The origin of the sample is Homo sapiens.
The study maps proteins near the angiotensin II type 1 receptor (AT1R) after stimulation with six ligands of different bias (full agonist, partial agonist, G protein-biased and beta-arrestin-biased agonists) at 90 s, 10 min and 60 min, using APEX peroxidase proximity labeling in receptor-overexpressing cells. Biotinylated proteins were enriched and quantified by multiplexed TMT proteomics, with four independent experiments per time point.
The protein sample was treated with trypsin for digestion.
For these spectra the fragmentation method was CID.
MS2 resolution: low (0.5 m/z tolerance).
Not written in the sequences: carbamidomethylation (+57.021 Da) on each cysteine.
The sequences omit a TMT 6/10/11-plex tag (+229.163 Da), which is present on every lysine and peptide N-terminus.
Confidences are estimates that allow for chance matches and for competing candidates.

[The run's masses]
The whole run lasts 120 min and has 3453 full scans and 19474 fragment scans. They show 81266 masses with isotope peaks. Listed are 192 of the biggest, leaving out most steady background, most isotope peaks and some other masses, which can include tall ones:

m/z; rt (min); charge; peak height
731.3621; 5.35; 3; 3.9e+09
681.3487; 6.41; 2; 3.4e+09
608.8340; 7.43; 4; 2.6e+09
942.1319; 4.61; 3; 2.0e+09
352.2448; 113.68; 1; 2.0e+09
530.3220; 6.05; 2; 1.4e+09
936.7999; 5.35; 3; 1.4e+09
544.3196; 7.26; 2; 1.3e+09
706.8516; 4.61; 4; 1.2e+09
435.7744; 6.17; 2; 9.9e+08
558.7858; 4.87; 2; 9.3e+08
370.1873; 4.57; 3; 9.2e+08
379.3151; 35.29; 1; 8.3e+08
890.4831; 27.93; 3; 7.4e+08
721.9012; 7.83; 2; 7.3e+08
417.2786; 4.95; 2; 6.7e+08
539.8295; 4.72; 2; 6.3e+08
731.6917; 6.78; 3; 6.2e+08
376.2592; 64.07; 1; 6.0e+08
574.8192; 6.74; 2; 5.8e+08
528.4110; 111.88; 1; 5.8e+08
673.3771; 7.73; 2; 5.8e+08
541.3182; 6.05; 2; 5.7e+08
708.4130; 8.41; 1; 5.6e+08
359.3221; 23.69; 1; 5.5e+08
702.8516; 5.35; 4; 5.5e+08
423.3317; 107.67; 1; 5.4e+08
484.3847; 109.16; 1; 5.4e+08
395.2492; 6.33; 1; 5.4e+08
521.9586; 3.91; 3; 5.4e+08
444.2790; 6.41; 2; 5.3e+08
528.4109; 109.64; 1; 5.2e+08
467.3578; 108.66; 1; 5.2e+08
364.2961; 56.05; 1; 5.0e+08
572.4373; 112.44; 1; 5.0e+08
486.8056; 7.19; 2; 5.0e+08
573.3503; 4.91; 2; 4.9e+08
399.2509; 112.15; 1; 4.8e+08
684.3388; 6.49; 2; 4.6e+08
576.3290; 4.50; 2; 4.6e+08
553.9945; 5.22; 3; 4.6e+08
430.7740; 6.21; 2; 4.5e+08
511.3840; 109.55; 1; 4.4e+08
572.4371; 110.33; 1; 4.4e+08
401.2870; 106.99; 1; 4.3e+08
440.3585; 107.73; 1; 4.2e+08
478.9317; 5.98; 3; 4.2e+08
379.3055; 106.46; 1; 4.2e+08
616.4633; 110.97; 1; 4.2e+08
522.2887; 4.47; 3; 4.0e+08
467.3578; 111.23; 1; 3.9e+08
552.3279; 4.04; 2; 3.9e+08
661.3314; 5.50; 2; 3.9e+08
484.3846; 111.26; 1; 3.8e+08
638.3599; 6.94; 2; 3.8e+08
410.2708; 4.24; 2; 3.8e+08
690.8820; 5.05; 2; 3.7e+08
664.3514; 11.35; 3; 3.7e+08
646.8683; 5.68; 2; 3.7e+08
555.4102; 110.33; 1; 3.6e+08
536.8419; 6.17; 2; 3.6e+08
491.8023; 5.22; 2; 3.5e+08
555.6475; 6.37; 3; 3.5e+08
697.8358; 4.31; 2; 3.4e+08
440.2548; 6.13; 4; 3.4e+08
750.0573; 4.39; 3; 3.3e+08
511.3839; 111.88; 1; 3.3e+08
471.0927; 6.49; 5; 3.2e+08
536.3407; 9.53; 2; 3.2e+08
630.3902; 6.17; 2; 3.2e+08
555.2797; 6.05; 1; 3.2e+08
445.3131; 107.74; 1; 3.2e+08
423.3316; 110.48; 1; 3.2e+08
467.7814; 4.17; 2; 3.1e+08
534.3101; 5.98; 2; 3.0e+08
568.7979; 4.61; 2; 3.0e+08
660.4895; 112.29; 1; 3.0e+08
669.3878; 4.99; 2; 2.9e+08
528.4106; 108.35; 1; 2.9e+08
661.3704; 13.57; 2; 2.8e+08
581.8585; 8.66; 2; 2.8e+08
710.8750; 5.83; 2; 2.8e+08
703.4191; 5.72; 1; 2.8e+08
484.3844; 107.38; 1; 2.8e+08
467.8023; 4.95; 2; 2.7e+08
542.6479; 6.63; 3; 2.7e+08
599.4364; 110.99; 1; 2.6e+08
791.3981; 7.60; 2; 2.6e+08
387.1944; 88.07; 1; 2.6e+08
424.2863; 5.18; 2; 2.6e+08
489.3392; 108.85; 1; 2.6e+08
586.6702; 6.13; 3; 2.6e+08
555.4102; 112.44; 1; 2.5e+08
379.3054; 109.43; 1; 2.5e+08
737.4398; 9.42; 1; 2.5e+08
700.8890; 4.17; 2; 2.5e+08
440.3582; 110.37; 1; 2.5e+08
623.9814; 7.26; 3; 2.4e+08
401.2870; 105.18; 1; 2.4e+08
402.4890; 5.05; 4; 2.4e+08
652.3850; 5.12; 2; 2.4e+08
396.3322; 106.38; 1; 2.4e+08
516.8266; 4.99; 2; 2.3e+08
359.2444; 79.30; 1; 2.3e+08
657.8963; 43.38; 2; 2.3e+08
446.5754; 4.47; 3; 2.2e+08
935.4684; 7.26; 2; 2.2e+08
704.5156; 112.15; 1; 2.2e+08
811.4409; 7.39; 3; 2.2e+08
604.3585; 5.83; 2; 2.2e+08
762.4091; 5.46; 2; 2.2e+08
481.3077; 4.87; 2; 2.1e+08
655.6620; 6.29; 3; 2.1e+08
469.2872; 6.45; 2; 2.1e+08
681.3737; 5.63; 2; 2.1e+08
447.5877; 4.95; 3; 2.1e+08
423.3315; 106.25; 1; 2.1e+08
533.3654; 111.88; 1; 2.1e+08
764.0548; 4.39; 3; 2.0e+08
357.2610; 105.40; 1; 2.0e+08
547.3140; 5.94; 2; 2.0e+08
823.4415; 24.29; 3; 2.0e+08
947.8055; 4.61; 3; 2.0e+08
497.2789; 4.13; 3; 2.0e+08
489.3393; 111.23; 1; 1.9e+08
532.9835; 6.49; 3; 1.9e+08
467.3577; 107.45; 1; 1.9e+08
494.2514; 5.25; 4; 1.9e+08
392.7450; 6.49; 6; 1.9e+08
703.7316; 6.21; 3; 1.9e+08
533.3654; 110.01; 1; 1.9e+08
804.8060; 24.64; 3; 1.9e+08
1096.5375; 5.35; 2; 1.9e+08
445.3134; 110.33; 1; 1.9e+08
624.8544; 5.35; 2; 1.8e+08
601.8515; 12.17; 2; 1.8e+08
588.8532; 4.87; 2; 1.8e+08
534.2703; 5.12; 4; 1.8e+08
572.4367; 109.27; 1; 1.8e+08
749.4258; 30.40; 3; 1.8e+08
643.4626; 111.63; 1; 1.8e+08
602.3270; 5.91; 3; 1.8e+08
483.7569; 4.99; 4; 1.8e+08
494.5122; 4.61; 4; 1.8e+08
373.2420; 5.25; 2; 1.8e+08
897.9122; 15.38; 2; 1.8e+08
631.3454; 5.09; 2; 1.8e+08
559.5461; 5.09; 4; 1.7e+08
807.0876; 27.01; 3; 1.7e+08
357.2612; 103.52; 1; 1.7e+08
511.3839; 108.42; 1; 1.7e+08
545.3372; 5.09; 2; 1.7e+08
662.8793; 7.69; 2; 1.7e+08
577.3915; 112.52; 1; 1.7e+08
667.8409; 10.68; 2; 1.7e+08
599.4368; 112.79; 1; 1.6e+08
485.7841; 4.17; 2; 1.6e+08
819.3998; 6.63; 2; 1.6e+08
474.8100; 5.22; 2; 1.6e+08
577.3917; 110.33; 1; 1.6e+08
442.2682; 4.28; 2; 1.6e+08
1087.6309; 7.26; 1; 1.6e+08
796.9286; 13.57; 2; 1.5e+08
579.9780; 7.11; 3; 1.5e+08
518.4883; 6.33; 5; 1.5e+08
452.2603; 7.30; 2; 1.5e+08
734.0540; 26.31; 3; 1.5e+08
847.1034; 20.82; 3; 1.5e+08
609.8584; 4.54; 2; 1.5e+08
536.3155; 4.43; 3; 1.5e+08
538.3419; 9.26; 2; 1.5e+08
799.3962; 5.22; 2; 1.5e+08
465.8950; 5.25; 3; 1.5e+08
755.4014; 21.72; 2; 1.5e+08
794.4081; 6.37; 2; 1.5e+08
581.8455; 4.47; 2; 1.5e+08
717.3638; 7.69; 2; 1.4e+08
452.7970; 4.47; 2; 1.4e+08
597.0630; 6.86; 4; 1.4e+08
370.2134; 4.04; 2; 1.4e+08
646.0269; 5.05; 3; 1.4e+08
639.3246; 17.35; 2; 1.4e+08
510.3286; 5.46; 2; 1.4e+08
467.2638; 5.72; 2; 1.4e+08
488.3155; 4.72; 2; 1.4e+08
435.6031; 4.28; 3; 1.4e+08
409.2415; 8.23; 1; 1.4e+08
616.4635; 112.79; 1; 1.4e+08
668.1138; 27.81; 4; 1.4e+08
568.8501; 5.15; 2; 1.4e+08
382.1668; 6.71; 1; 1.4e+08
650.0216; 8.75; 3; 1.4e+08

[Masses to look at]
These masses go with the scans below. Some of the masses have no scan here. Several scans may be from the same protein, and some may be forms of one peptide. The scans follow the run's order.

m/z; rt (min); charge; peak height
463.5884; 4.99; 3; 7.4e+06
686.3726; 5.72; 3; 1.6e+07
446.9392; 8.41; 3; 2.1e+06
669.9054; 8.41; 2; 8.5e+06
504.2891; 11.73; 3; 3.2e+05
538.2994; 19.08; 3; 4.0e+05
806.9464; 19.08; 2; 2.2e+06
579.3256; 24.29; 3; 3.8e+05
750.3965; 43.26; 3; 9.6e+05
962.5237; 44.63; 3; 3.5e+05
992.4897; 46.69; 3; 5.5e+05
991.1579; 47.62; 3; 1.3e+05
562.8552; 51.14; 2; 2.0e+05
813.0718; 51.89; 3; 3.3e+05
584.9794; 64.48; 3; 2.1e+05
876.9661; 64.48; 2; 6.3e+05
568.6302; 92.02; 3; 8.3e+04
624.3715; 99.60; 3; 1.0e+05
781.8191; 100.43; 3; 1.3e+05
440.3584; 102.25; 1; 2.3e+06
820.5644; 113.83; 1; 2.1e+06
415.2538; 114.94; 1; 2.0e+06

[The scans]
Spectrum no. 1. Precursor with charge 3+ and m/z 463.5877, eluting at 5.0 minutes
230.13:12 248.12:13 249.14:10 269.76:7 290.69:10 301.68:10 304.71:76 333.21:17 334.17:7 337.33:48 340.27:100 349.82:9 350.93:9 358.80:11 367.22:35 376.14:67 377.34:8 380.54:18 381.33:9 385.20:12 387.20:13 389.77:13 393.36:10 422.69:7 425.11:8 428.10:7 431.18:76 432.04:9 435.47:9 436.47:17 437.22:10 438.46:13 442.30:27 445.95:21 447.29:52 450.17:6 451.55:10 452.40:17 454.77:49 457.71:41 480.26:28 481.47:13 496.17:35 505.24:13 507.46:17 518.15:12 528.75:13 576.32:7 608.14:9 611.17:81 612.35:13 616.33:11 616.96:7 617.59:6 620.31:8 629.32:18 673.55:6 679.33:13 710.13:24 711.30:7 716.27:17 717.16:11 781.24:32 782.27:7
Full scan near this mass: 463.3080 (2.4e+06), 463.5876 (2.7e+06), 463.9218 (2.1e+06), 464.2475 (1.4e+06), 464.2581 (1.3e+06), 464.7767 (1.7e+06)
Sequence: HLQAVDYASR
Confidence: 99%
From: Synaptic vesicle glycoprotein 2A (SV2A, Q7L0J3)
Labelled peaks:
230.13 12 ?
248.12 13 ?
249.14 10 ?
269.76 7 ?
290.69 10 ?
301.68 10 ?
304.71 76 b3++
333.21 17 y3+
334.17 7 ?
337.33 48 ?
340.27 100 b4++
349.82 9 ?
350.93 9 ?
358.80 11 ?
367.22 35 b1+
376.14 67 ?
377.34 8 ?
380.54 18 ?
381.33 9 ?
385.20 12 ?
387.20 13 ?
389.77 13 b5++
393.36 10 ?
422.69 7 ?
425.11 8 ?
428.10 7 ?
431.18 76 ?
432.04 9 ?
435.47 9 ?
436.47 17 ?
437.22 10 ?
438.46 13 ?
442.30 27 ?
445.95 21 ?
447.29 52 b6++
450.17 6 ?
451.55 10 ?
452.40 17 ?
454.77 49 ?
457.71 41 precursor-H2O+++
480.26 28 b2+
481.47 13 ?
496.17 35 y4+
505.24 13 ?
507.46 17 ?
518.15 12 ?
528.75 13 b7++
576.32 7 ?
608.14 9 b9++ or b3+
611.17 81 y5+
612.35 13 y5+ isotope
616.33 11 ?
616.96 7 ?
617.59 6 ?
620.31 8 ?
629.32 18 ?
673.55 6 ?
679.33 13 b4+
710.13 24 y6+
711.30 7 y6+ isotope
716.27 17 ?
717.16 11 ?
781.24 32 y7+
782.27 7 y7+ isotope

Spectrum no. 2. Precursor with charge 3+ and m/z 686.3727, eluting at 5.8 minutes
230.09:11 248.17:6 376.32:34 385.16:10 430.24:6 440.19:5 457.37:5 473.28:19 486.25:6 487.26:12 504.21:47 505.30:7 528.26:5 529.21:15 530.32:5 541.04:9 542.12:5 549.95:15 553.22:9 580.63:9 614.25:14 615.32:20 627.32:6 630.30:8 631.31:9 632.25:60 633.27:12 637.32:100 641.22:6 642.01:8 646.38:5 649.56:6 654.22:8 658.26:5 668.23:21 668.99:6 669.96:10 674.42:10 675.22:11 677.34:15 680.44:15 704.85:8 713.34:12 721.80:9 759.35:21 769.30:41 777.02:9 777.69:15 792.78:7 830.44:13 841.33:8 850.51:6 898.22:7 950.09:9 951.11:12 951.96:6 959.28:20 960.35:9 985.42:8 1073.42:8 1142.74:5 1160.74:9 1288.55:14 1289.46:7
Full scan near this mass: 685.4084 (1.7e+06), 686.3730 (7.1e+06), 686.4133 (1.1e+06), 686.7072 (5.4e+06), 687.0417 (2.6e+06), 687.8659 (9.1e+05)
Sequence: SLVTEAENSQHQQK
Confidence: 99%
From: Protein 4.1 (EPB41, P11171)
Labelled peaks:
230.09 11 ?
248.17 6 ?
376.32 34 y1+
385.16 10 y4++
430.24 6 b2+
440.19 5 ?
457.37 5 ?
473.28 19 ?
486.25 6 y2-H2O+
487.26 12 y2-NH3+
504.21 47 y2+
505.30 7 y2+ isotope
528.26 5 b8-H2O++
529.21 15 b3+
530.32 5 b3+ isotope
541.04 9 ?
542.12 5 ?
549.95 15 y7++
553.22 9 ?
580.63 9 b9++
614.25 14 y8++ or y3-H2O+
615.32 20 y3-NH3+
627.32 6 ?
630.30 8 b4+
631.31 9 ?
632.25 60 y3+
633.27 12 y3+ isotope
637.32 100 ?
641.22 6 ?
642.01 8 ?
646.38 5 ?
649.56 6 ?
654.22 8 ?
658.26 5 ?
668.23 21 ?
668.99 6 ?
669.96 10 ?
674.42 10 ?
675.22 11 ?
677.34 15 ?
680.44 15 precursor-H2O+++
704.85 8 ?
713.34 12 b11++
721.80 9 ?
759.35 21 b5+
769.30 41 y4+
777.02 9 ?
777.69 15 b12++
792.78 7 ?
830.44 13 b6+
841.33 8 b13++
850.51 6 ?
898.22 7 ?
950.09 9 ?
951.11 12 ?
951.96 6 ?
959.28 20 b7+
960.35 9 b7+ isotope
985.42 8 ?
1073.42 8 b8+
1142.74 5 ?
1160.74 9 ?
1288.55 14 b10+
1289.46 7 b10+ isotope

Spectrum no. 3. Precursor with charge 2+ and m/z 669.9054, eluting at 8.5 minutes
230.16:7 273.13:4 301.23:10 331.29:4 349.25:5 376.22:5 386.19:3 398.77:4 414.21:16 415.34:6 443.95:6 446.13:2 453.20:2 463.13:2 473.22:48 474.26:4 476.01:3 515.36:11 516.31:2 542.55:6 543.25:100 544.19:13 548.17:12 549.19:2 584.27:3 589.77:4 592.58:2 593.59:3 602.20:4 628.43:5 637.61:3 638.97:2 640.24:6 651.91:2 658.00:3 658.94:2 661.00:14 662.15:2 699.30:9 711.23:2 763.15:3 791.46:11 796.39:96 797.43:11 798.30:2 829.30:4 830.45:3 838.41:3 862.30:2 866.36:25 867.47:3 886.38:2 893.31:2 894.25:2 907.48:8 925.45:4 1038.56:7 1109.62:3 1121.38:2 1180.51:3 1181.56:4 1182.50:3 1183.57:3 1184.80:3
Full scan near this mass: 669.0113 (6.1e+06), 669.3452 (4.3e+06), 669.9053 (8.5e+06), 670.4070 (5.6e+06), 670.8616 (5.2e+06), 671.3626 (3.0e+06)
Sequence: ALEPPEPK
Confidence: 99%
From: Cell division control protein 42 homolog (CDC42, P60953)
Labelled peaks:
230.16 7 ?
273.13 4 a1+
301.23 10 b1+
331.29 4 ?
349.25 5 ?
376.22 5 y1+
386.19 3 a2+
398.77 4 y5++
414.21 16 b2+
415.34 6 ?
443.95 6 ?
446.13 2 ?
453.20 2 ?
463.13 2 ?
473.22 48 y2+
474.26 4 y2+ isotope
476.01 3 ?
515.36 11 a3+
516.31 2 ?
542.55 6 ?
543.25 100 b3+
544.19 13 b3+ isotope
548.17 12 ?
549.19 2 ?
584.27 3 y3-H2O+
589.77 4 ?
592.58 2 ?
593.59 3 ?
602.20 4 y3+
628.43 5 ?
637.61 3 ?
638.97 2 ?
640.24 6 b4+
651.91 2 ?
658.00 3 ?
658.94 2 ?
661.00 14 precursor-H2O++
662.15 2 ?
699.30 9 y4+
711.23 2 ?
763.15 3 ?
791.46 11 ?
796.39 96 y5+
797.43 11 y5+ isotope
798.30 2 ?
829.30 4 ?
830.45 3 ?
838.41 3 a6+
862.30 2 ?
866.36 25 b6+
867.47 3 b6+ isotope
886.38 2 ?
893.31 2 ?
894.25 2 ?
907.48 8 y6-H2O+
925.45 4 y6+
1038.56 7 y7+
1109.62 3 ?
1121.38 2 ?
1180.51 3 ?
1181.56 4 ?
1182.50 3 ?
1183.57 3 ?
1184.80 3 ?

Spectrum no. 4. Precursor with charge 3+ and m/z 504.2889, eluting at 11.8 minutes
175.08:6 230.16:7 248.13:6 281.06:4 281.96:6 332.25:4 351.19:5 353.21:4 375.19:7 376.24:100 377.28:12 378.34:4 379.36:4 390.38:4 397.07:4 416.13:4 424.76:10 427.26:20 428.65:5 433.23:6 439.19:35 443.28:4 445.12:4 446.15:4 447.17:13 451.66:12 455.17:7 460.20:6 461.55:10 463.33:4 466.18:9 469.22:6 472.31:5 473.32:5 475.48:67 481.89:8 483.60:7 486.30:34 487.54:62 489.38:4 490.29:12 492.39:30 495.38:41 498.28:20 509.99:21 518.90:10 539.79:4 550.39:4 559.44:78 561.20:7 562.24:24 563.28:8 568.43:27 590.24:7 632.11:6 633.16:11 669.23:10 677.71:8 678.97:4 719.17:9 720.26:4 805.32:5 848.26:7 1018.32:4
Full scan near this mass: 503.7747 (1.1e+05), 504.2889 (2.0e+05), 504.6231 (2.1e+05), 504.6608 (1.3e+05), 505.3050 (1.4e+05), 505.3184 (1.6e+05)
Sequence: NVFEETSVK
Confidence: 99%
From: Epidermal growth factor receptor substrate 15 (EPS15, P42566)
Labelled peaks:
175.08 6 ?
230.16 7 ?
248.13 6 ?
281.06 4 ?
281.96 6 ?
332.25 4 y4++
351.19 5 ?
353.21 4 ?
375.19 7 ?
376.24 100 y1+
377.28 12 y1+ isotope
378.34 4 ?
379.36 4 ?
390.38 4 ?
397.07 4 ?
416.13 4 ?
424.76 10 b5++
427.26 20 ?
428.65 5 ?
433.23 6 ?
439.19 35 ?
443.28 4 b2+
445.12 4 ?
446.15 4 ?
447.17 13 ?
451.66 12 ?
455.17 7 ?
460.20 6 ?
461.55 10 y6++
463.33 4 ?
466.18 9 b6-H2O++
469.22 6 ?
472.31 5 ?
473.32 5 ?
475.48 67 b6++ or y2+
481.89 8 ?
483.60 7 ?
486.30 34 ?
487.54 62 ?
489.38 4 ?
490.29 12 ?
492.39 30 ?
495.38 41 ?
498.28 20 precursor-H2O+++
509.99 21 b7-H2O++
518.90 10 b7++
539.79 4 ?
550.39 4 ?
559.44 78 b8-H2O++
561.20 7 ?
562.24 24 y3+ or a3+
563.28 8 ?
568.43 27 b8++
590.24 7 b3+
632.11 6 ?
633.16 11 ?
669.23 10 ?
677.71 8 ?
678.97 4 ?
719.17 9 b4+
720.26 4 b4+ isotope
805.32 5 ?
848.26 7 b5+
1018.32 4 ?

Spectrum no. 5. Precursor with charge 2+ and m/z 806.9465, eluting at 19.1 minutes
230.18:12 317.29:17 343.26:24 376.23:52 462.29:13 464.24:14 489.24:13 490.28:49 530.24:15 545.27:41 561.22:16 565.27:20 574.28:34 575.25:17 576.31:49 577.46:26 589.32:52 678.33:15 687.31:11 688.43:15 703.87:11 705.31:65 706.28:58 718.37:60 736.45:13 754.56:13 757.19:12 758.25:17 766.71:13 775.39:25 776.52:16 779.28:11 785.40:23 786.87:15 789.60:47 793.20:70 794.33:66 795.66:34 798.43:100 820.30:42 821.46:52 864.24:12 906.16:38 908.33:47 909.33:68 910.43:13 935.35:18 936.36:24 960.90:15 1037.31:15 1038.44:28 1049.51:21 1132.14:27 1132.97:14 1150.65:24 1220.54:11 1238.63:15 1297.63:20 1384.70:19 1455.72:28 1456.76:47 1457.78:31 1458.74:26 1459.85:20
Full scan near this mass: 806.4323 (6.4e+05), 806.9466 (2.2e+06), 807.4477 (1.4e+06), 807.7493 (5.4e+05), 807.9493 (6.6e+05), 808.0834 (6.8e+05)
Sequence: SFTLDDESLK
Confidence: 99%
From: Proline and serine-rich protein 2 (PROSER2, Q86WR7)
Labelled peaks:
230.18 12 ?
317.29 17 ?
343.26 24 ?
376.23 52 y1+
462.29 13 ?
464.24 14 b2+
489.24 13 y2+
490.28 49 ?
530.24 15 ?
545.27 41 ?
561.22 16 ?
565.27 20 b3+
574.28 34 ?
575.25 17 ?
576.31 49 y3+
577.46 26 ?
589.32 52 ?
678.33 15 b4+
687.31 11 y4-H2O+
688.43 15 ?
703.87 11 ?
705.31 65 y4+
706.28 58 ?
718.37 60 ?
736.45 13 ?
754.56 13 ?
757.19 12 ?
758.25 17 ?
766.71 13 ?
775.39 25 b5-H2O+
776.52 16 b5-H2O+ isotope
779.28 11 ?
785.40 23 ?
786.87 15 ?
789.60 47 ?
793.20 70 b5+
794.33 66 ?
795.66 34 ?
798.43 100 ?
820.30 42 y5+
821.46 52 ?
864.24 12 ?
906.16 38 ?
908.33 47 b6+
909.33 68 ?
910.43 13 ?
935.35 18 y6+
936.36 24 ?
960.90 15 ?
1037.31 15 b7+
1038.44 28 ?
1049.51 21 ?
1132.14 27 ?
1132.97 14 ?
1150.65 24 ?
1220.54 11 ?
1238.63 15 ?
1297.63 20 ?
1384.70 19 ?
1455.72 28 ?
1456.76 47 ?
1457.78 31 ?
1458.74 26 ?
1459.85 20 ?

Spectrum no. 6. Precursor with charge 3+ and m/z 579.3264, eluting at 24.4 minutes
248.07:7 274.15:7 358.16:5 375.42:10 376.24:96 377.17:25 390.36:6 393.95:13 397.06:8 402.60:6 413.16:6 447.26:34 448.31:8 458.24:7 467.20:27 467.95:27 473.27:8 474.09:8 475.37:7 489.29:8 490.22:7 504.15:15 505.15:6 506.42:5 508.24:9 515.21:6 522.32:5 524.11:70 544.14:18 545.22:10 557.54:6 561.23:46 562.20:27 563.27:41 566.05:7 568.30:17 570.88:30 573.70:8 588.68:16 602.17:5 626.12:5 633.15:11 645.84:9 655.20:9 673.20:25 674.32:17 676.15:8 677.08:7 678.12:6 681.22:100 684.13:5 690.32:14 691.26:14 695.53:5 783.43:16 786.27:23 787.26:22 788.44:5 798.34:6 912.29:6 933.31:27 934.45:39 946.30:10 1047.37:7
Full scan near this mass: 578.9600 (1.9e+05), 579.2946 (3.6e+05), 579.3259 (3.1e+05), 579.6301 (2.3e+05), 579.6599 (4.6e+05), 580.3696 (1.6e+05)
Sequence: QADLEFLENAK
Confidence: 99%
From: Protein 4.1 (EPB41, P11171)
Labelled peaks:
248.07 7 ?
274.15 7 ?
358.16 5 ?
375.42 10 ?
376.24 96 y1+
377.17 25 y1+ isotope
390.36 6 ?
393.95 13 ?
397.06 8 ?
402.60 6 ?
413.16 6 ?
447.26 34 y2+
448.31 8 y2+ isotope
458.24 7 b6-H2O++
467.20 27 ?
467.95 27 ?
473.27 8 ?
474.09 8 ?
475.37 7 ?
489.29 8 ?
490.22 7 ?
504.15 15 ?
505.15 6 ?
506.42 5 ?
508.24 9 ?
515.21 6 ?
522.32 5 ?
524.11 70 b7++
544.14 18 b3+
545.22 10 ?
557.54 6 ?
561.23 46 y3+
562.20 27 ?
563.27 41 ?
566.05 7 ?
568.30 17 ?
570.88 30 ?
573.70 8 ?
588.68 16 ?
602.17 5 ?
626.12 5 ?
633.15 11 ?
645.84 9 ?
655.20 9 ?
673.20 25 y4-NH3+
674.32 17 ?
676.15 8 ?
677.08 7 ?
678.12 6 ?
681.22 100 b10++
684.13 5 ?
690.32 14 y4+
691.26 14 ?
695.53 5 ?
783.43 16 ?
786.27 23 b5+
787.26 22 ?
788.44 5 ?
798.34 6 ?
912.29 6 ?
933.31 27 b6+
934.45 39 ?
946.30 10 ?
1047.37 7 ?

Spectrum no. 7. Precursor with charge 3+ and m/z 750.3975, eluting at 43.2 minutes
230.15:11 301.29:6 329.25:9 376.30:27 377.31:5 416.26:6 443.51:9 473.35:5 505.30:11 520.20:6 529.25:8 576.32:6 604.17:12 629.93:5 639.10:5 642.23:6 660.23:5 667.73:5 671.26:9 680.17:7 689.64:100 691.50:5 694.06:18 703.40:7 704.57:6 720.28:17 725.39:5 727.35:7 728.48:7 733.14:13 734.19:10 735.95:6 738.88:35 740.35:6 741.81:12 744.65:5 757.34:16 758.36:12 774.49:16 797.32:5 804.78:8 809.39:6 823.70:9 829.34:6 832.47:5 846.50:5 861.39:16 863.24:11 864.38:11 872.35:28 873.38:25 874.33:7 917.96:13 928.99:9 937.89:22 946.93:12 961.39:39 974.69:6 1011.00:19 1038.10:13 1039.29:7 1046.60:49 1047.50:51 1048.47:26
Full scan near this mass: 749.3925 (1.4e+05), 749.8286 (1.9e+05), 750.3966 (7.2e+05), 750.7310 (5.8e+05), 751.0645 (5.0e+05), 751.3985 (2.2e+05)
Sequence: VSLLDDTVYECVVEK and a sodium ion in place of a proton (+21.982 Da), position not fixed by the fragments
Confidence: 90%
From: Protein 4.1 (EPB41, P11171)
Labelled peaks:
230.15 11 ?
301.29 6 ?
329.25 9 b1+
376.30 27 y1+
377.31 5 y1+ isotope
416.26 6 b2+
443.51 9 ?
473.35 5 ?
505.30 11 y2+
520.20 6 ?
529.25 8 b3+
576.32 6 ?
604.17 12 y3+
629.93 5 ?
639.10 5 ?
642.23 6 b4+
660.23 5 ?
667.73 5 ?
671.26 9 ?
680.17 7 ?
689.64 100 y9++
691.50 5 ?
694.06 18 b10++
703.40 7 y4+
704.57 6 ?
720.28 17 ?
725.39 5 ?
727.35 7 ?
728.48 7 ?
733.14 13 ?
734.19 10 ?
735.95 6 ?
738.88 35 ?
740.35 6 ?
741.81 12 ?
744.65 5 ?
757.34 16 b5+
758.36 12 ?
774.49 16 ?
797.32 5 ?
804.78 8 y11++
809.39 6 ?
823.70 9 b12++
829.34 6 ?
832.47 5 ?
846.50 5 ?
861.39 16 y12++
863.24 11 y5+
864.38 11 ?
872.35 28 b6+
873.38 25 ?
874.33 7 ?
917.96 13 y13++
928.99 9 ?
937.89 22 b14++
946.93 12 ?
961.39 39 y14++
974.69 6 ?
1011.00 19 ?
1038.10 13 ?
1039.29 7 ?
1046.60 49 ?
1047.50 51 ?
1048.47 26 ?

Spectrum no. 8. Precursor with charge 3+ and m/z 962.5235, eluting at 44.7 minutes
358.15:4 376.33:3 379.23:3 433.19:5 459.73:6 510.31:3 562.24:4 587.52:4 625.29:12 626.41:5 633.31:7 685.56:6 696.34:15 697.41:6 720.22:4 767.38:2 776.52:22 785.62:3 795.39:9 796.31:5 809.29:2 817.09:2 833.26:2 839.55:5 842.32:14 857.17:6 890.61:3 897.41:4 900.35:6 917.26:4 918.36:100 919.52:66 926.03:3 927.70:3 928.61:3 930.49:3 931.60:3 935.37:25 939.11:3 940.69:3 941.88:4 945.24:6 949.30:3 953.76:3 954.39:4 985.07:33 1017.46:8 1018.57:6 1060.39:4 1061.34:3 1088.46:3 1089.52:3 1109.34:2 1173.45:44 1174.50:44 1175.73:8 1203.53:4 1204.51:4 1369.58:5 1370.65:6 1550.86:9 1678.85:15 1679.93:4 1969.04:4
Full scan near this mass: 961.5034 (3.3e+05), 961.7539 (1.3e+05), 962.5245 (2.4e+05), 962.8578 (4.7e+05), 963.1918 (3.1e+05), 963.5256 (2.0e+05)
Sequence: GSSLQNDEIPVSLIDAVPTSAEGK
Confidence: 99%
From: FERM and PDZ domain-containing protein 4 (FRMPD4, Q14CM0)
Labelled peaks:
358.15 4 y1-H2O+
376.33 3 y1+
379.23 3 ?
433.19 5 ?
459.73 6 y7++
510.31 3 ?
562.24 4 y3+
587.52 4 ?
625.29 12 ?
626.41 5 ?
633.31 7 y4+
685.56 6 ?
696.34 15 ?
697.41 6 ?
720.22 4 y5+
767.38 2 ?
776.52 22 b13-H2O++
785.62 3 ?
795.39 9 ?
796.31 5 ?
809.29 2 ?
817.09 2 ?
833.26 2 ?
839.55 5 ?
842.32 14 b14++
857.17 6 y15++
890.61 3 ?
897.41 4 ?
900.35 6 y7-H2O+
917.26 4 ?
918.36 100 y7+
919.52 66 y7+ isotope
926.03 3 b16-H2O++
927.70 3 ?
928.61 3 ?
930.49 3 ?
931.60 3 ?
935.37 25 b16++
939.11 3 ?
940.69 3 ?
941.88 4 ?
945.24 6 ?
949.30 3 ?
953.76 3 ?
954.39 4 ?
985.07 33 ?
1017.46 8 y8+
1018.57 6 ?
1060.39 4 b8+
1061.34 3 b8+ isotope
1088.46 3 y9+
1089.52 3 ?
1109.34 2 ?
1173.45 44 b9+
1174.50 44 ?
1175.73 8 ?
1203.53 4 y10+
1204.51 4 ?
1369.58 5 b11+
1370.65 6 ?
1550.86 9 ?
1678.85 15 ?
1679.93 4 ?
1969.04 4 ?

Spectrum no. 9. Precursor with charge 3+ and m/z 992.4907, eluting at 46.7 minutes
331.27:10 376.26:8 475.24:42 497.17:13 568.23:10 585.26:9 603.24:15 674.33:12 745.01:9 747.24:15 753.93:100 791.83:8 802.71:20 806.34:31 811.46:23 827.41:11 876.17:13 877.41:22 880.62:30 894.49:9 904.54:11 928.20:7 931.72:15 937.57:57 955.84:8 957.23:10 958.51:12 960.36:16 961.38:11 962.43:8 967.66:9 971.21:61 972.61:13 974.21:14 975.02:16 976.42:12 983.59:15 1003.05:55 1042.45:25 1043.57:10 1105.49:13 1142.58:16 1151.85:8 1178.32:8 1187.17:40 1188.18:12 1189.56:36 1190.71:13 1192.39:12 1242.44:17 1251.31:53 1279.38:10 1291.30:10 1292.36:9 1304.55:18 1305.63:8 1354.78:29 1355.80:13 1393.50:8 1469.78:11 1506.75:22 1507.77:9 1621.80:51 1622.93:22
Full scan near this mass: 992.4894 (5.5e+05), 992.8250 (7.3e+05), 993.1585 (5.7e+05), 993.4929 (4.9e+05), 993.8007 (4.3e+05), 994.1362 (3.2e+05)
Sequence: TPSTMENDSSNLDPSQAPSLAQPLVF
Confidence: 99%
From: Ubiquitin-associated protein 2-like (UBAP2L, Q14157)
Labelled peaks:
331.27 10 b1+
376.26 8 ?
475.24 42 y4+
497.17 13 b3-H2O+
568.23 10 ?
585.26 9 y5-H2O+
603.24 15 y5+
674.33 12 y6+
745.01 9 ?
747.24 15 b5+
753.93 100 b12++
791.83 8 ?
802.71 20 ?
806.34 31 ?
811.46 23 b13++
827.41 11 ?
876.17 13 ?
877.41 22 ?
880.62 30 ?
894.49 9 b15-H2O++
904.54 11 ?
928.20 7 ?
931.72 15 ?
937.57 57 ?
955.84 8 ?
957.23 10 ?
958.51 12 b16-H2O++
960.36 16 ?
961.38 11 ?
962.43 8 ?
967.66 9 b16++
971.21 61 y9+
972.61 13 ?
974.21 14 ?
975.02 16 ?
976.42 12 ?
983.59 15 ?
1003.05 55 b17++
1042.45 25 y10+ or b18-H2O++
1043.57 10 ?
1105.49 13 b8+
1142.58 16 b20-H2O++
1151.85 8 b20++
1178.32 8 ?
1187.17 40 b21++
1188.18 12 ?
1189.56 36 ?
1190.71 13 ?
1192.39 12 b9+
1242.44 17 ?
1251.31 53 b22++
1279.38 10 b10+
1291.30 10 ?
1292.36 9 ?
1304.55 18 ?
1305.63 8 ?
1354.78 29 y13+
1355.80 13 y13+ isotope
1393.50 8 b11+
1469.78 11 y14+
1506.75 22 b12+
1507.77 9 b12+ isotope
1621.80 51 b13+
1622.93 22 b13+ isotope

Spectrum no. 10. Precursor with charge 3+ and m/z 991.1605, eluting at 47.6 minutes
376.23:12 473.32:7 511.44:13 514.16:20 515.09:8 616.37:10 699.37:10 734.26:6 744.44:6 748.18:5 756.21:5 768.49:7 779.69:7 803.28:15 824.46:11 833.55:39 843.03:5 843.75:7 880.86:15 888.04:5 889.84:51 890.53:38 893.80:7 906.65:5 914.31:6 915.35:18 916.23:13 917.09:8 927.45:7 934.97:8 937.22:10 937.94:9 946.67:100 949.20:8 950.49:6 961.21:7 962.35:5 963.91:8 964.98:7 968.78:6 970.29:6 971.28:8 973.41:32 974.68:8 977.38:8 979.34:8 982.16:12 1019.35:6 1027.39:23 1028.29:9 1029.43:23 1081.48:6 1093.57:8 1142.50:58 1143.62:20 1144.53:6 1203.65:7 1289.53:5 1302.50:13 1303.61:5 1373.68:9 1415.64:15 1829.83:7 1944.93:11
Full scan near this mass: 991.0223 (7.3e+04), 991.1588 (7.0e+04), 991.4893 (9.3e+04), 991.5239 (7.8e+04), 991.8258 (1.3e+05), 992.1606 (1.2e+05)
Sequence: GIEEEEILPGFILCDPSNLCHSGR
Confidence: 90%
From: Eukaryotic peptide chain release factor GTP-binding subunit ERF3B (GSPT2, Q8IYD1)
Labelled peaks:
376.23 12 ?
473.32 7 ?
511.44 13 b3-H2O+
514.16 20 y9++
515.09 8 ?
616.37 10 y5+
699.37 10 y12-H2O++
734.26 6 ?
744.44 6 ?
748.18 5 ?
756.21 5 ?
768.49 7 ?
779.69 7 ?
803.28 15 ?
824.46 11 ?
833.55 39 ?
843.03 5 ?
843.75 7 ?
880.86 15 ?
888.04 5 ?
889.84 51 y23-H2O+++
890.53 38 ?
893.80 7 ?
906.65 5 ?
914.31 6 ?
915.35 18 y16++ or b14++
916.23 13 ?
917.09 8 ?
927.45 7 ?
934.97 8 ?
937.22 10 ?
937.94 9 ?
946.67 100 ?
949.20 8 ?
950.49 6 ?
961.21 7 ?
962.35 5 ?
963.91 8 ?
964.98 7 ?
968.78 6 ?
970.29 6 ?
971.28 8 ?
973.41 32 b15++
974.68 8 ?
977.38 8 ?
979.34 8 ?
982.16 12 ?
1019.35 6 ?
1027.39 23 y9+
1028.29 9 y9+ isotope
1029.43 23 b7+
1081.48 6 ?
1093.57 8 ?
1142.50 58 y10+
1143.62 20 y10+ isotope
1144.53 6 ?
1203.65 7 ?
1289.53 5 ?
1302.50 13 y11+
1303.61 5 y11+ isotope
1373.68 9 ?
1415.64 15 y12+
1829.83 7 ?
1944.93 11 b15+

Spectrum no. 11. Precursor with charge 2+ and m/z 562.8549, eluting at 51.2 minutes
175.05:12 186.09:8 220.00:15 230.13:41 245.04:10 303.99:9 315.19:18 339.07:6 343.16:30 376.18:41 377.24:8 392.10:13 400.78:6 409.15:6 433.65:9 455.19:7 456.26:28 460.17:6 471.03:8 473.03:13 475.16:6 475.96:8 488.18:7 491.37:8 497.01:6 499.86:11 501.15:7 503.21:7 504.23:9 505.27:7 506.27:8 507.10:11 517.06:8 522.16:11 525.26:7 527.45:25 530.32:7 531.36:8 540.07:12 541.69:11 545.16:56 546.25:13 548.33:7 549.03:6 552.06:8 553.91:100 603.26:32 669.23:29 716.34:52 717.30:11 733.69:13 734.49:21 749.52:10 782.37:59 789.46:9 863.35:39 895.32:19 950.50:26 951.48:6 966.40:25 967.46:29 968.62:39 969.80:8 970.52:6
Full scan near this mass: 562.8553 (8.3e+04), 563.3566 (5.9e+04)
Sequence: LLFLFSR
Confidence: 99%
From: Pleckstrin homology domain-containing family G member 2 (PLEKHG2, Q9H7P9)
Labelled peaks:
175.05 12 y1+
186.09 8 ?
220.00 15 ?
230.13 41 ?
245.04 10 y2-NH3+
303.99 9 ?
315.19 18 a1+
339.07 6 ?
343.16 30 b1+
376.18 41 ?
377.24 8 ?
392.10 13 y3-NH3+ or y6++
400.78 6 ?
409.15 6 y3+
433.65 9 ?
455.19 7 ?
456.26 28 b2+
460.17 6 ?
471.03 8 ?
473.03 13 ?
475.16 6 ?
475.96 8 ?
488.18 7 ?
491.37 8 ?
497.01 6 ?
499.86 11 ?
501.15 7 ?
503.21 7 ?
504.23 9 y4-H2O+
505.27 7 ?
506.27 8 ?
507.10 11 ?
517.06 8 ?
522.16 11 y4+
525.26 7 ?
527.45 25 ?
530.32 7 ?
531.36 8 ?
540.07 12 ?
541.69 11 ?
545.16 56 ?
546.25 13 ?
548.33 7 ?
549.03 6 ?
552.06 8 ?
553.91 100 precursor-H2O++
603.26 32 b3+
669.23 29 y5+
716.34 52 b4+
717.30 11 b4+ isotope
733.69 13 ?
734.49 21 ?
749.52 10 ?
782.37 59 y6+
789.46 9 ?
863.35 39 b5+
895.32 19 ?
950.50 26 b6+
951.48 6 b6+ isotope
966.40 25 ?
967.46 29 ?
968.62 39 ?
969.80 8 ?
970.52 6 ?

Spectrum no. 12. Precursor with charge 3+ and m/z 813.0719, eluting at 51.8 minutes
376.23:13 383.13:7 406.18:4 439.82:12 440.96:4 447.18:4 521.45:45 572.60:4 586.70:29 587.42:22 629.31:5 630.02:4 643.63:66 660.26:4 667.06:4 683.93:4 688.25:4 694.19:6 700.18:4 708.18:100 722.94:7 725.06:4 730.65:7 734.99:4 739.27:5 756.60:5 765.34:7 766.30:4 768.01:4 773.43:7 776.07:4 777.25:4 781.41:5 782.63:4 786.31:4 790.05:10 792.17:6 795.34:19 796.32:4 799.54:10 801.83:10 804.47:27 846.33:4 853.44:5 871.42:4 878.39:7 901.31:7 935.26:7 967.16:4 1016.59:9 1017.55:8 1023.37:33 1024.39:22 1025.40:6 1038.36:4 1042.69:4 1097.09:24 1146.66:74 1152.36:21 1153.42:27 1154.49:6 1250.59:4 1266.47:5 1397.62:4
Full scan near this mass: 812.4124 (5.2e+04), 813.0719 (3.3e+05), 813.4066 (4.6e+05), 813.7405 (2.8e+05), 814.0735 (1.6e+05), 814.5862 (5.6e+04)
Sequence: HGLEVIYMIEPIDEYCVQ
Confidence: 99%
From: Heat shock protein HSP 90-alpha (HSP90AA1, P07900)
Labelled peaks:
376.23 13 ?
383.13 7 b5++
406.18 4 ?
439.82 12 b6++
440.96 4 ?
447.18 4 ?
521.45 45 b7++
572.60 4 ?
586.70 29 b8++
587.42 22 ?
629.31 5 ?
630.02 4 ?
643.63 66 b9++
660.26 4 ?
667.06 4 ?
683.93 4 ?
688.25 4 ?
694.19 6 ?
700.18 4 ?
708.18 100 b10++
722.94 7 ?
725.06 4 ?
730.65 7 ?
734.99 4 ?
739.27 5 ?
756.60 5 b11++
765.34 7 b5+
766.30 4 b5+ isotope
768.01 4 ?
773.43 7 ?
776.07 4 ?
777.25 4 ?
781.41 5 ?
782.63 4 ?
786.31 4 ?
790.05 10 ?
792.17 6 ?
795.34 19 y6-H2O+
796.32 4 y6-H2O+ isotope
799.54 10 ?
801.83 10 ?
804.47 27 ?
846.33 4 ?
853.44 5 ?
871.42 4 ?
878.39 7 b6+
901.31 7 ?
935.26 7 ?
967.16 4 ?
1016.59 9 b15++
1017.55 8 ?
1023.37 33 y8+
1024.39 22 y8+ isotope
1025.40 6 ?
1038.36 4 ?
1042.69 4 ?
1097.09 24 ?
1146.66 74 ?
1152.36 21 y9+
1153.42 27 ?
1154.49 6 ?
1250.59 4 ?
1266.47 5 ?
1397.62 4 ?

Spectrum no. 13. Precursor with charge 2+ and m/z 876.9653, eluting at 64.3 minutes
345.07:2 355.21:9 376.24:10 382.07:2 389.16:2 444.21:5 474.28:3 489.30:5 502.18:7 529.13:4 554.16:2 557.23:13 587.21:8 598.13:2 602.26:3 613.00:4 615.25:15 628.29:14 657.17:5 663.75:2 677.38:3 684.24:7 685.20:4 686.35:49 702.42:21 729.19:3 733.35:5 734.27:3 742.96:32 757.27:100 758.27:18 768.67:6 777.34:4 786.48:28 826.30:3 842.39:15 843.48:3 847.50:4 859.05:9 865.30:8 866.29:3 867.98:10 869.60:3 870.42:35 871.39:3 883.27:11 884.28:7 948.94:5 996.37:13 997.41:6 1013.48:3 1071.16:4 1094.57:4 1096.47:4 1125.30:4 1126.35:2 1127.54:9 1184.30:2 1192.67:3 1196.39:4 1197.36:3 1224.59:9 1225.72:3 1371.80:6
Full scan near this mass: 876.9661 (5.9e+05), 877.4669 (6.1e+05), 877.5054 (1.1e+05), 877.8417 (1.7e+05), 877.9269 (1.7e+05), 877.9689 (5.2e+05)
Sequence: DVLAEIPEQFLSY
Confidence: 99%
From: Copine-8 (CPNE8, Q86YQ8)
Labelled peaks:
345.07 2 b1+
355.21 9 ?
376.24 10 ?
382.07 2 y3+
389.16 2 ?
444.21 5 b2+
474.28 3 ?
489.30 5 ?
502.18 7 ?
529.13 4 y4+
554.16 2 ?
557.23 13 b3+
587.21 8 ?
598.13 2 ?
602.26 3 ?
613.00 4 ?
615.25 15 ?
628.29 14 b4+
657.17 5 y5+
663.75 2 ?
677.38 3 ?
684.24 7 ?
685.20 4 ?
686.35 49 ?
702.42 21 ?
729.19 3 ?
733.35 5 ?
734.27 3 ?
742.96 32 ?
757.27 100 b5+
758.27 18 b5+ isotope
768.67 6 ?
777.34 4 ?
786.48 28 y6+
826.30 3 ?
842.39 15 a6+
843.48 3 ?
847.50 4 ?
859.05 9 ?
865.30 8 y7-H2O+
866.29 3 ?
867.98 10 precursor-H2O++
869.60 3 ?
870.42 35 b6+
871.39 3 b6+ isotope
883.27 11 y7+
884.28 7 y7+ isotope
948.94 5 ?
996.37 13 y8+
997.41 6 y8+ isotope
1013.48 3 ?
1071.16 4 ?
1094.57 4 ?
1096.47 4 b8+
1125.30 4 ?
1126.35 2 ?
1127.54 9 ?
1184.30 2 ?
1192.67 3 ?
1196.39 4 ?
1197.36 3 ?
1224.59 9 b9+
1225.72 3 b9+ isotope
1371.80 6 b10+

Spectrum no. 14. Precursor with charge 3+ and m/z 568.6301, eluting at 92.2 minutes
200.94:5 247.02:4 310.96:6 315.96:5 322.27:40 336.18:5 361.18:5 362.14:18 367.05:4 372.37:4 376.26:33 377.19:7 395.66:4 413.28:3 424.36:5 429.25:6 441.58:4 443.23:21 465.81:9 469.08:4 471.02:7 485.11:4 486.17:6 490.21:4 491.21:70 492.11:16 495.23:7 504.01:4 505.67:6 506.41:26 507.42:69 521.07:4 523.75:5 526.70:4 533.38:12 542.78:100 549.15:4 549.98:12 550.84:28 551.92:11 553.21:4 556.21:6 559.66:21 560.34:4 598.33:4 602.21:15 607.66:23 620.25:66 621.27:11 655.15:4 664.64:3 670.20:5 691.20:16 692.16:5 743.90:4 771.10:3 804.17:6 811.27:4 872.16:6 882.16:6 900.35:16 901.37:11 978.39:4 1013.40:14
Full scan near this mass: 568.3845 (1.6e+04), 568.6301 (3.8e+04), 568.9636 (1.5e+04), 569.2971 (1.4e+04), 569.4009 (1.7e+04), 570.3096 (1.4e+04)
Sequence: M(ox)DQVFM(ox)IDSK
Confidence: 35%
From: Isoform 2 of Semaphorin-3C (SEMA3C, Q99985-2), if the peptide is right
Labelled peaks:
200.94 5 ?
247.02 4 ?
310.96 6 ?
315.96 5 ?
322.27 40 ?
336.18 5 ?
361.18 5 ?
362.14 18 ?
367.05 4 ?
372.37 4 ?
376.26 33 y1+
377.19 7 ?
395.66 4 ?
413.28 3 ?
424.36 5 ?
429.25 6 ?
441.58 4 ?
443.23 21 ?
465.81 9 ?
469.08 4 ?
471.02 7 ?
485.11 4 ?
486.17 6 ?
490.21 4 ?
491.21 70 ?
492.11 16 ?
495.23 7 ?
504.01 4 ?
505.67 6 ?
506.41 26 ?
507.42 69 b6++
521.07 4 ?
523.75 5 ?
526.70 4 ?
533.38 12 ?
542.78 100 y7++
549.15 4 ?
549.98 12 ?
550.84 28 ?
551.92 11 ?
553.21 4 ?
556.21 6 ?
559.66 21 ?
560.34 4 y3-H2O+
598.33 4 ?
602.21 15 b3-H2O+
607.66 23 ?
620.25 66 b3+
621.27 11 ?
655.15 4 ?
664.64 3 ?
670.20 5 ?
691.20 16 ?
692.16 5 ?
743.90 4 ?
771.10 3 ?
804.17 6 ?
811.27 4 ?
872.16 6 ?
882.16 6 ?
900.35 16 ?
901.37 11 ?
978.39 4 ?
1013.40 14 b6+

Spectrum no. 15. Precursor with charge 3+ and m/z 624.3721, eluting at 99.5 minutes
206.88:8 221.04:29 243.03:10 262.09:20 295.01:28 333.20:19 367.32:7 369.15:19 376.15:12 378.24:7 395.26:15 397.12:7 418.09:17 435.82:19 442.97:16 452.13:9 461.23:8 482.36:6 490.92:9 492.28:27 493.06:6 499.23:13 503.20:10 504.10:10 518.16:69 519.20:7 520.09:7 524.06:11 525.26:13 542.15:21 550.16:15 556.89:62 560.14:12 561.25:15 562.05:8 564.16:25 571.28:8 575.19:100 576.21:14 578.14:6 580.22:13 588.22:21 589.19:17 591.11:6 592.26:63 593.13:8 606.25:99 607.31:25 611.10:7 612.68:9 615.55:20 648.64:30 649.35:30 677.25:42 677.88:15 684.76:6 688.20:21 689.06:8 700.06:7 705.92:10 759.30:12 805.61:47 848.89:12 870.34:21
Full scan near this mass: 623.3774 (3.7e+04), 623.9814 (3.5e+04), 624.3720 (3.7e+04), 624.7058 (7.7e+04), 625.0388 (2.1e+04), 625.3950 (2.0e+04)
Sequence: MLLIAVLEAIGGQASR
Confidence: 99%
From: Importin-13 (IPO13, O94829)
Labelled peaks:
206.88 8 ?
221.04 29 ?
243.03 10 ?
262.09 20 y2+
295.01 28 ?
333.20 19 y3+ or a1+
367.32 7 ?
369.15 19 ?
376.15 12 ?
378.24 7 ?
395.26 15 ?
397.12 7 ?
418.09 17 ?
435.82 19 ?
442.97 16 ?
452.13 9 ?
461.23 8 y4+
482.36 6 ?
490.92 9 ?
492.28 27 ?
493.06 6 ?
499.23 13 ?
503.20 10 ?
504.10 10 ?
518.16 69 y5+
519.20 7 y5+ isotope
520.09 7 ?
524.06 11 ?
525.26 13 ?
542.15 21 ?
550.16 15 ?
556.89 62 b8++
560.14 12 ?
561.25 15 ?
562.05 8 ?
564.16 25 ?
571.28 8 ?
575.19 100 y6+
576.21 14 y6+ isotope
578.14 6 ?
580.22 13 ?
588.22 21 ?
589.19 17 ?
591.11 6 ?
592.26 63 b9++
593.13 8 ?
606.25 99 ?
607.31 25 ?
611.10 7 ?
612.68 9 ?
615.55 20 ?
648.64 30 b10++
649.35 30 ?
677.25 42 b11++
677.88 15 ?
684.76 6 ?
688.20 21 y7+
689.06 8 y7+ isotope
700.06 7 ?
705.92 10 b12++
759.30 12 y8+
805.61 47 b14++
848.89 12 b15++
870.34 21 b6+ or y9-H2O+

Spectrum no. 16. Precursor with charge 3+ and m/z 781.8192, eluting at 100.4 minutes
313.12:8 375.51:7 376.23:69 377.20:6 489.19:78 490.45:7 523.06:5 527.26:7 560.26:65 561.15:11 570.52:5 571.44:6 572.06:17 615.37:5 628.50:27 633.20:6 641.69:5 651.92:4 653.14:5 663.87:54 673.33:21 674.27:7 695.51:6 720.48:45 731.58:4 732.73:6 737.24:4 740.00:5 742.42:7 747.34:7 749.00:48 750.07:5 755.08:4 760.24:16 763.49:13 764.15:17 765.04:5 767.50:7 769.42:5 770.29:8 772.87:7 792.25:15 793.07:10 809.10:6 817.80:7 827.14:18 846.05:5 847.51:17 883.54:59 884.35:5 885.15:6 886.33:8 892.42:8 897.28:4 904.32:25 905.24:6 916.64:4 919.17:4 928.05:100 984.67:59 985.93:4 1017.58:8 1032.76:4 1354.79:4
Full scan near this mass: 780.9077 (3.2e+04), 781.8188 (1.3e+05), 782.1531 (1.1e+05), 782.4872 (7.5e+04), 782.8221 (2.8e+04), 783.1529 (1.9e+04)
Sequence: AAPILFASAALALGSSLALK
Confidence: 90%
From: Synaptic vesicle glycoprotein 2A (SV2A, Q7L0J3)
Labelled peaks:
313.12 8 ?
375.51 7 ?
376.23 69 y1+
377.20 6 y1+ isotope
489.19 78 y2+
490.45 7 ?
523.06 5 ?
527.26 7 ?
560.26 65 y3+
561.15 11 y3+ isotope
570.52 5 ?
571.44 6 ?
572.06 17 b10++
615.37 5 ?
628.50 27 b11++
633.20 6 ?
641.69 5 ?
651.92 4 ?
653.14 5 ?
663.87 54 b12++
673.33 21 y4+
674.27 7 y4+ isotope
695.51 6 b5+
720.48 45 b13++
731.58 4 ?
732.73 6 ?
737.24 4 ?
740.00 5 ?
742.42 7 ?
747.34 7 ?
749.00 48 b14++
750.07 5 ?
755.08 4 ?
760.24 16 y5+
763.49 13 ?
764.15 17 ?
765.04 5 ?
767.50 7 ?
769.42 5 ?
770.29 8 ?
772.87 7 ?
792.25 15 b15++
793.07 10 ?
809.10 6 ?
817.80 7 ?
827.14 18 b16-H2O++
846.05 5 ?
847.51 17 y6+
883.54 59 b17-H2O++
884.35 5 ?
885.15 6 ?
886.33 8 y7-H2O+
892.42 8 b17++
897.28 4 ?
904.32 25 y7+
905.24 6 y7+ isotope
916.64 4 ?
919.17 4 ?
928.05 100 b18++
984.67 59 b19++
985.93 4 ?
1017.58 8 y8+
1032.76 4 ?
1354.79 4 ?

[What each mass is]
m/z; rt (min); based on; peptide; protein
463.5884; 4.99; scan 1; HLQAVDYASR; SV2A
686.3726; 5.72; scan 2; SLVTEAENSQHQQK; EPB41
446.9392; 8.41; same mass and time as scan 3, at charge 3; ALEPPEPK; CDC42
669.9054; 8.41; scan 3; ALEPPEPK; CDC42
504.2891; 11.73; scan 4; NVFEETSVK; EPS15
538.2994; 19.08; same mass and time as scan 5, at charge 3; SFTLDDESLK; PROSER2
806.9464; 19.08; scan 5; SFTLDDESLK; PROSER2
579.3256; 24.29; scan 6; QADLEFLENAK; EPB41
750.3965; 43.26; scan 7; VSLLDDTVYECVVEK, carrying a sodium ion in place of a proton (+21.982 Da) at an undetermined site; EPB41
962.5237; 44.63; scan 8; GSSLQNDEIPVSLIDAVPTSAEGK; FRMPD4
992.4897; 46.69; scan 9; TPSTMENDSSNLDPSQAPSLAQPLVF; UBAP2L
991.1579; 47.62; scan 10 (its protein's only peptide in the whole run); GIEEEEILPGFILCDPSNLCHSGR; GSPT2 (rests on one peptide)
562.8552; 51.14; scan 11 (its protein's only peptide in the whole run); LLFLFSR; PLEKHG2 (rests on one peptide)
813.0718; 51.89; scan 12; HGLEVIYMIEPIDEYCVQ; HSP90AA1
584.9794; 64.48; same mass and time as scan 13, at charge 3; DVLAEIPEQFLSY; CPNE8
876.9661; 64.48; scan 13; DVLAEIPEQFLSY; CPNE8
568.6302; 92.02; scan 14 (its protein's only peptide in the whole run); M(ox)DQVFM(ox)IDSK (only a guess); SEMA3C, if the peptide is right (rests on one peptide)
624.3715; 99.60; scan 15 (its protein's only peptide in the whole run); MLLIAVLEAIGGQASR; IPO13 (rests on one peptide)
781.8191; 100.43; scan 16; AAPILFASAALALGSSLALK; SV2A
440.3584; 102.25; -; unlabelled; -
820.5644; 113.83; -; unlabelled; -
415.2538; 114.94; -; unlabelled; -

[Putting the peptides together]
- Scans 1 and 16: 2 peptides of Synaptic vesicle glycoprotein 2A (SV2A, Q7L0J3). These scans cover residues 474-483 and 713-732 of its 742 residues.
- Scans 2, 6 and 7: 3 peptides of Protein 4.1 (EPB41, P11171). These scans cover residues 6-19, 214-228 and 381-391 of its 864 residues.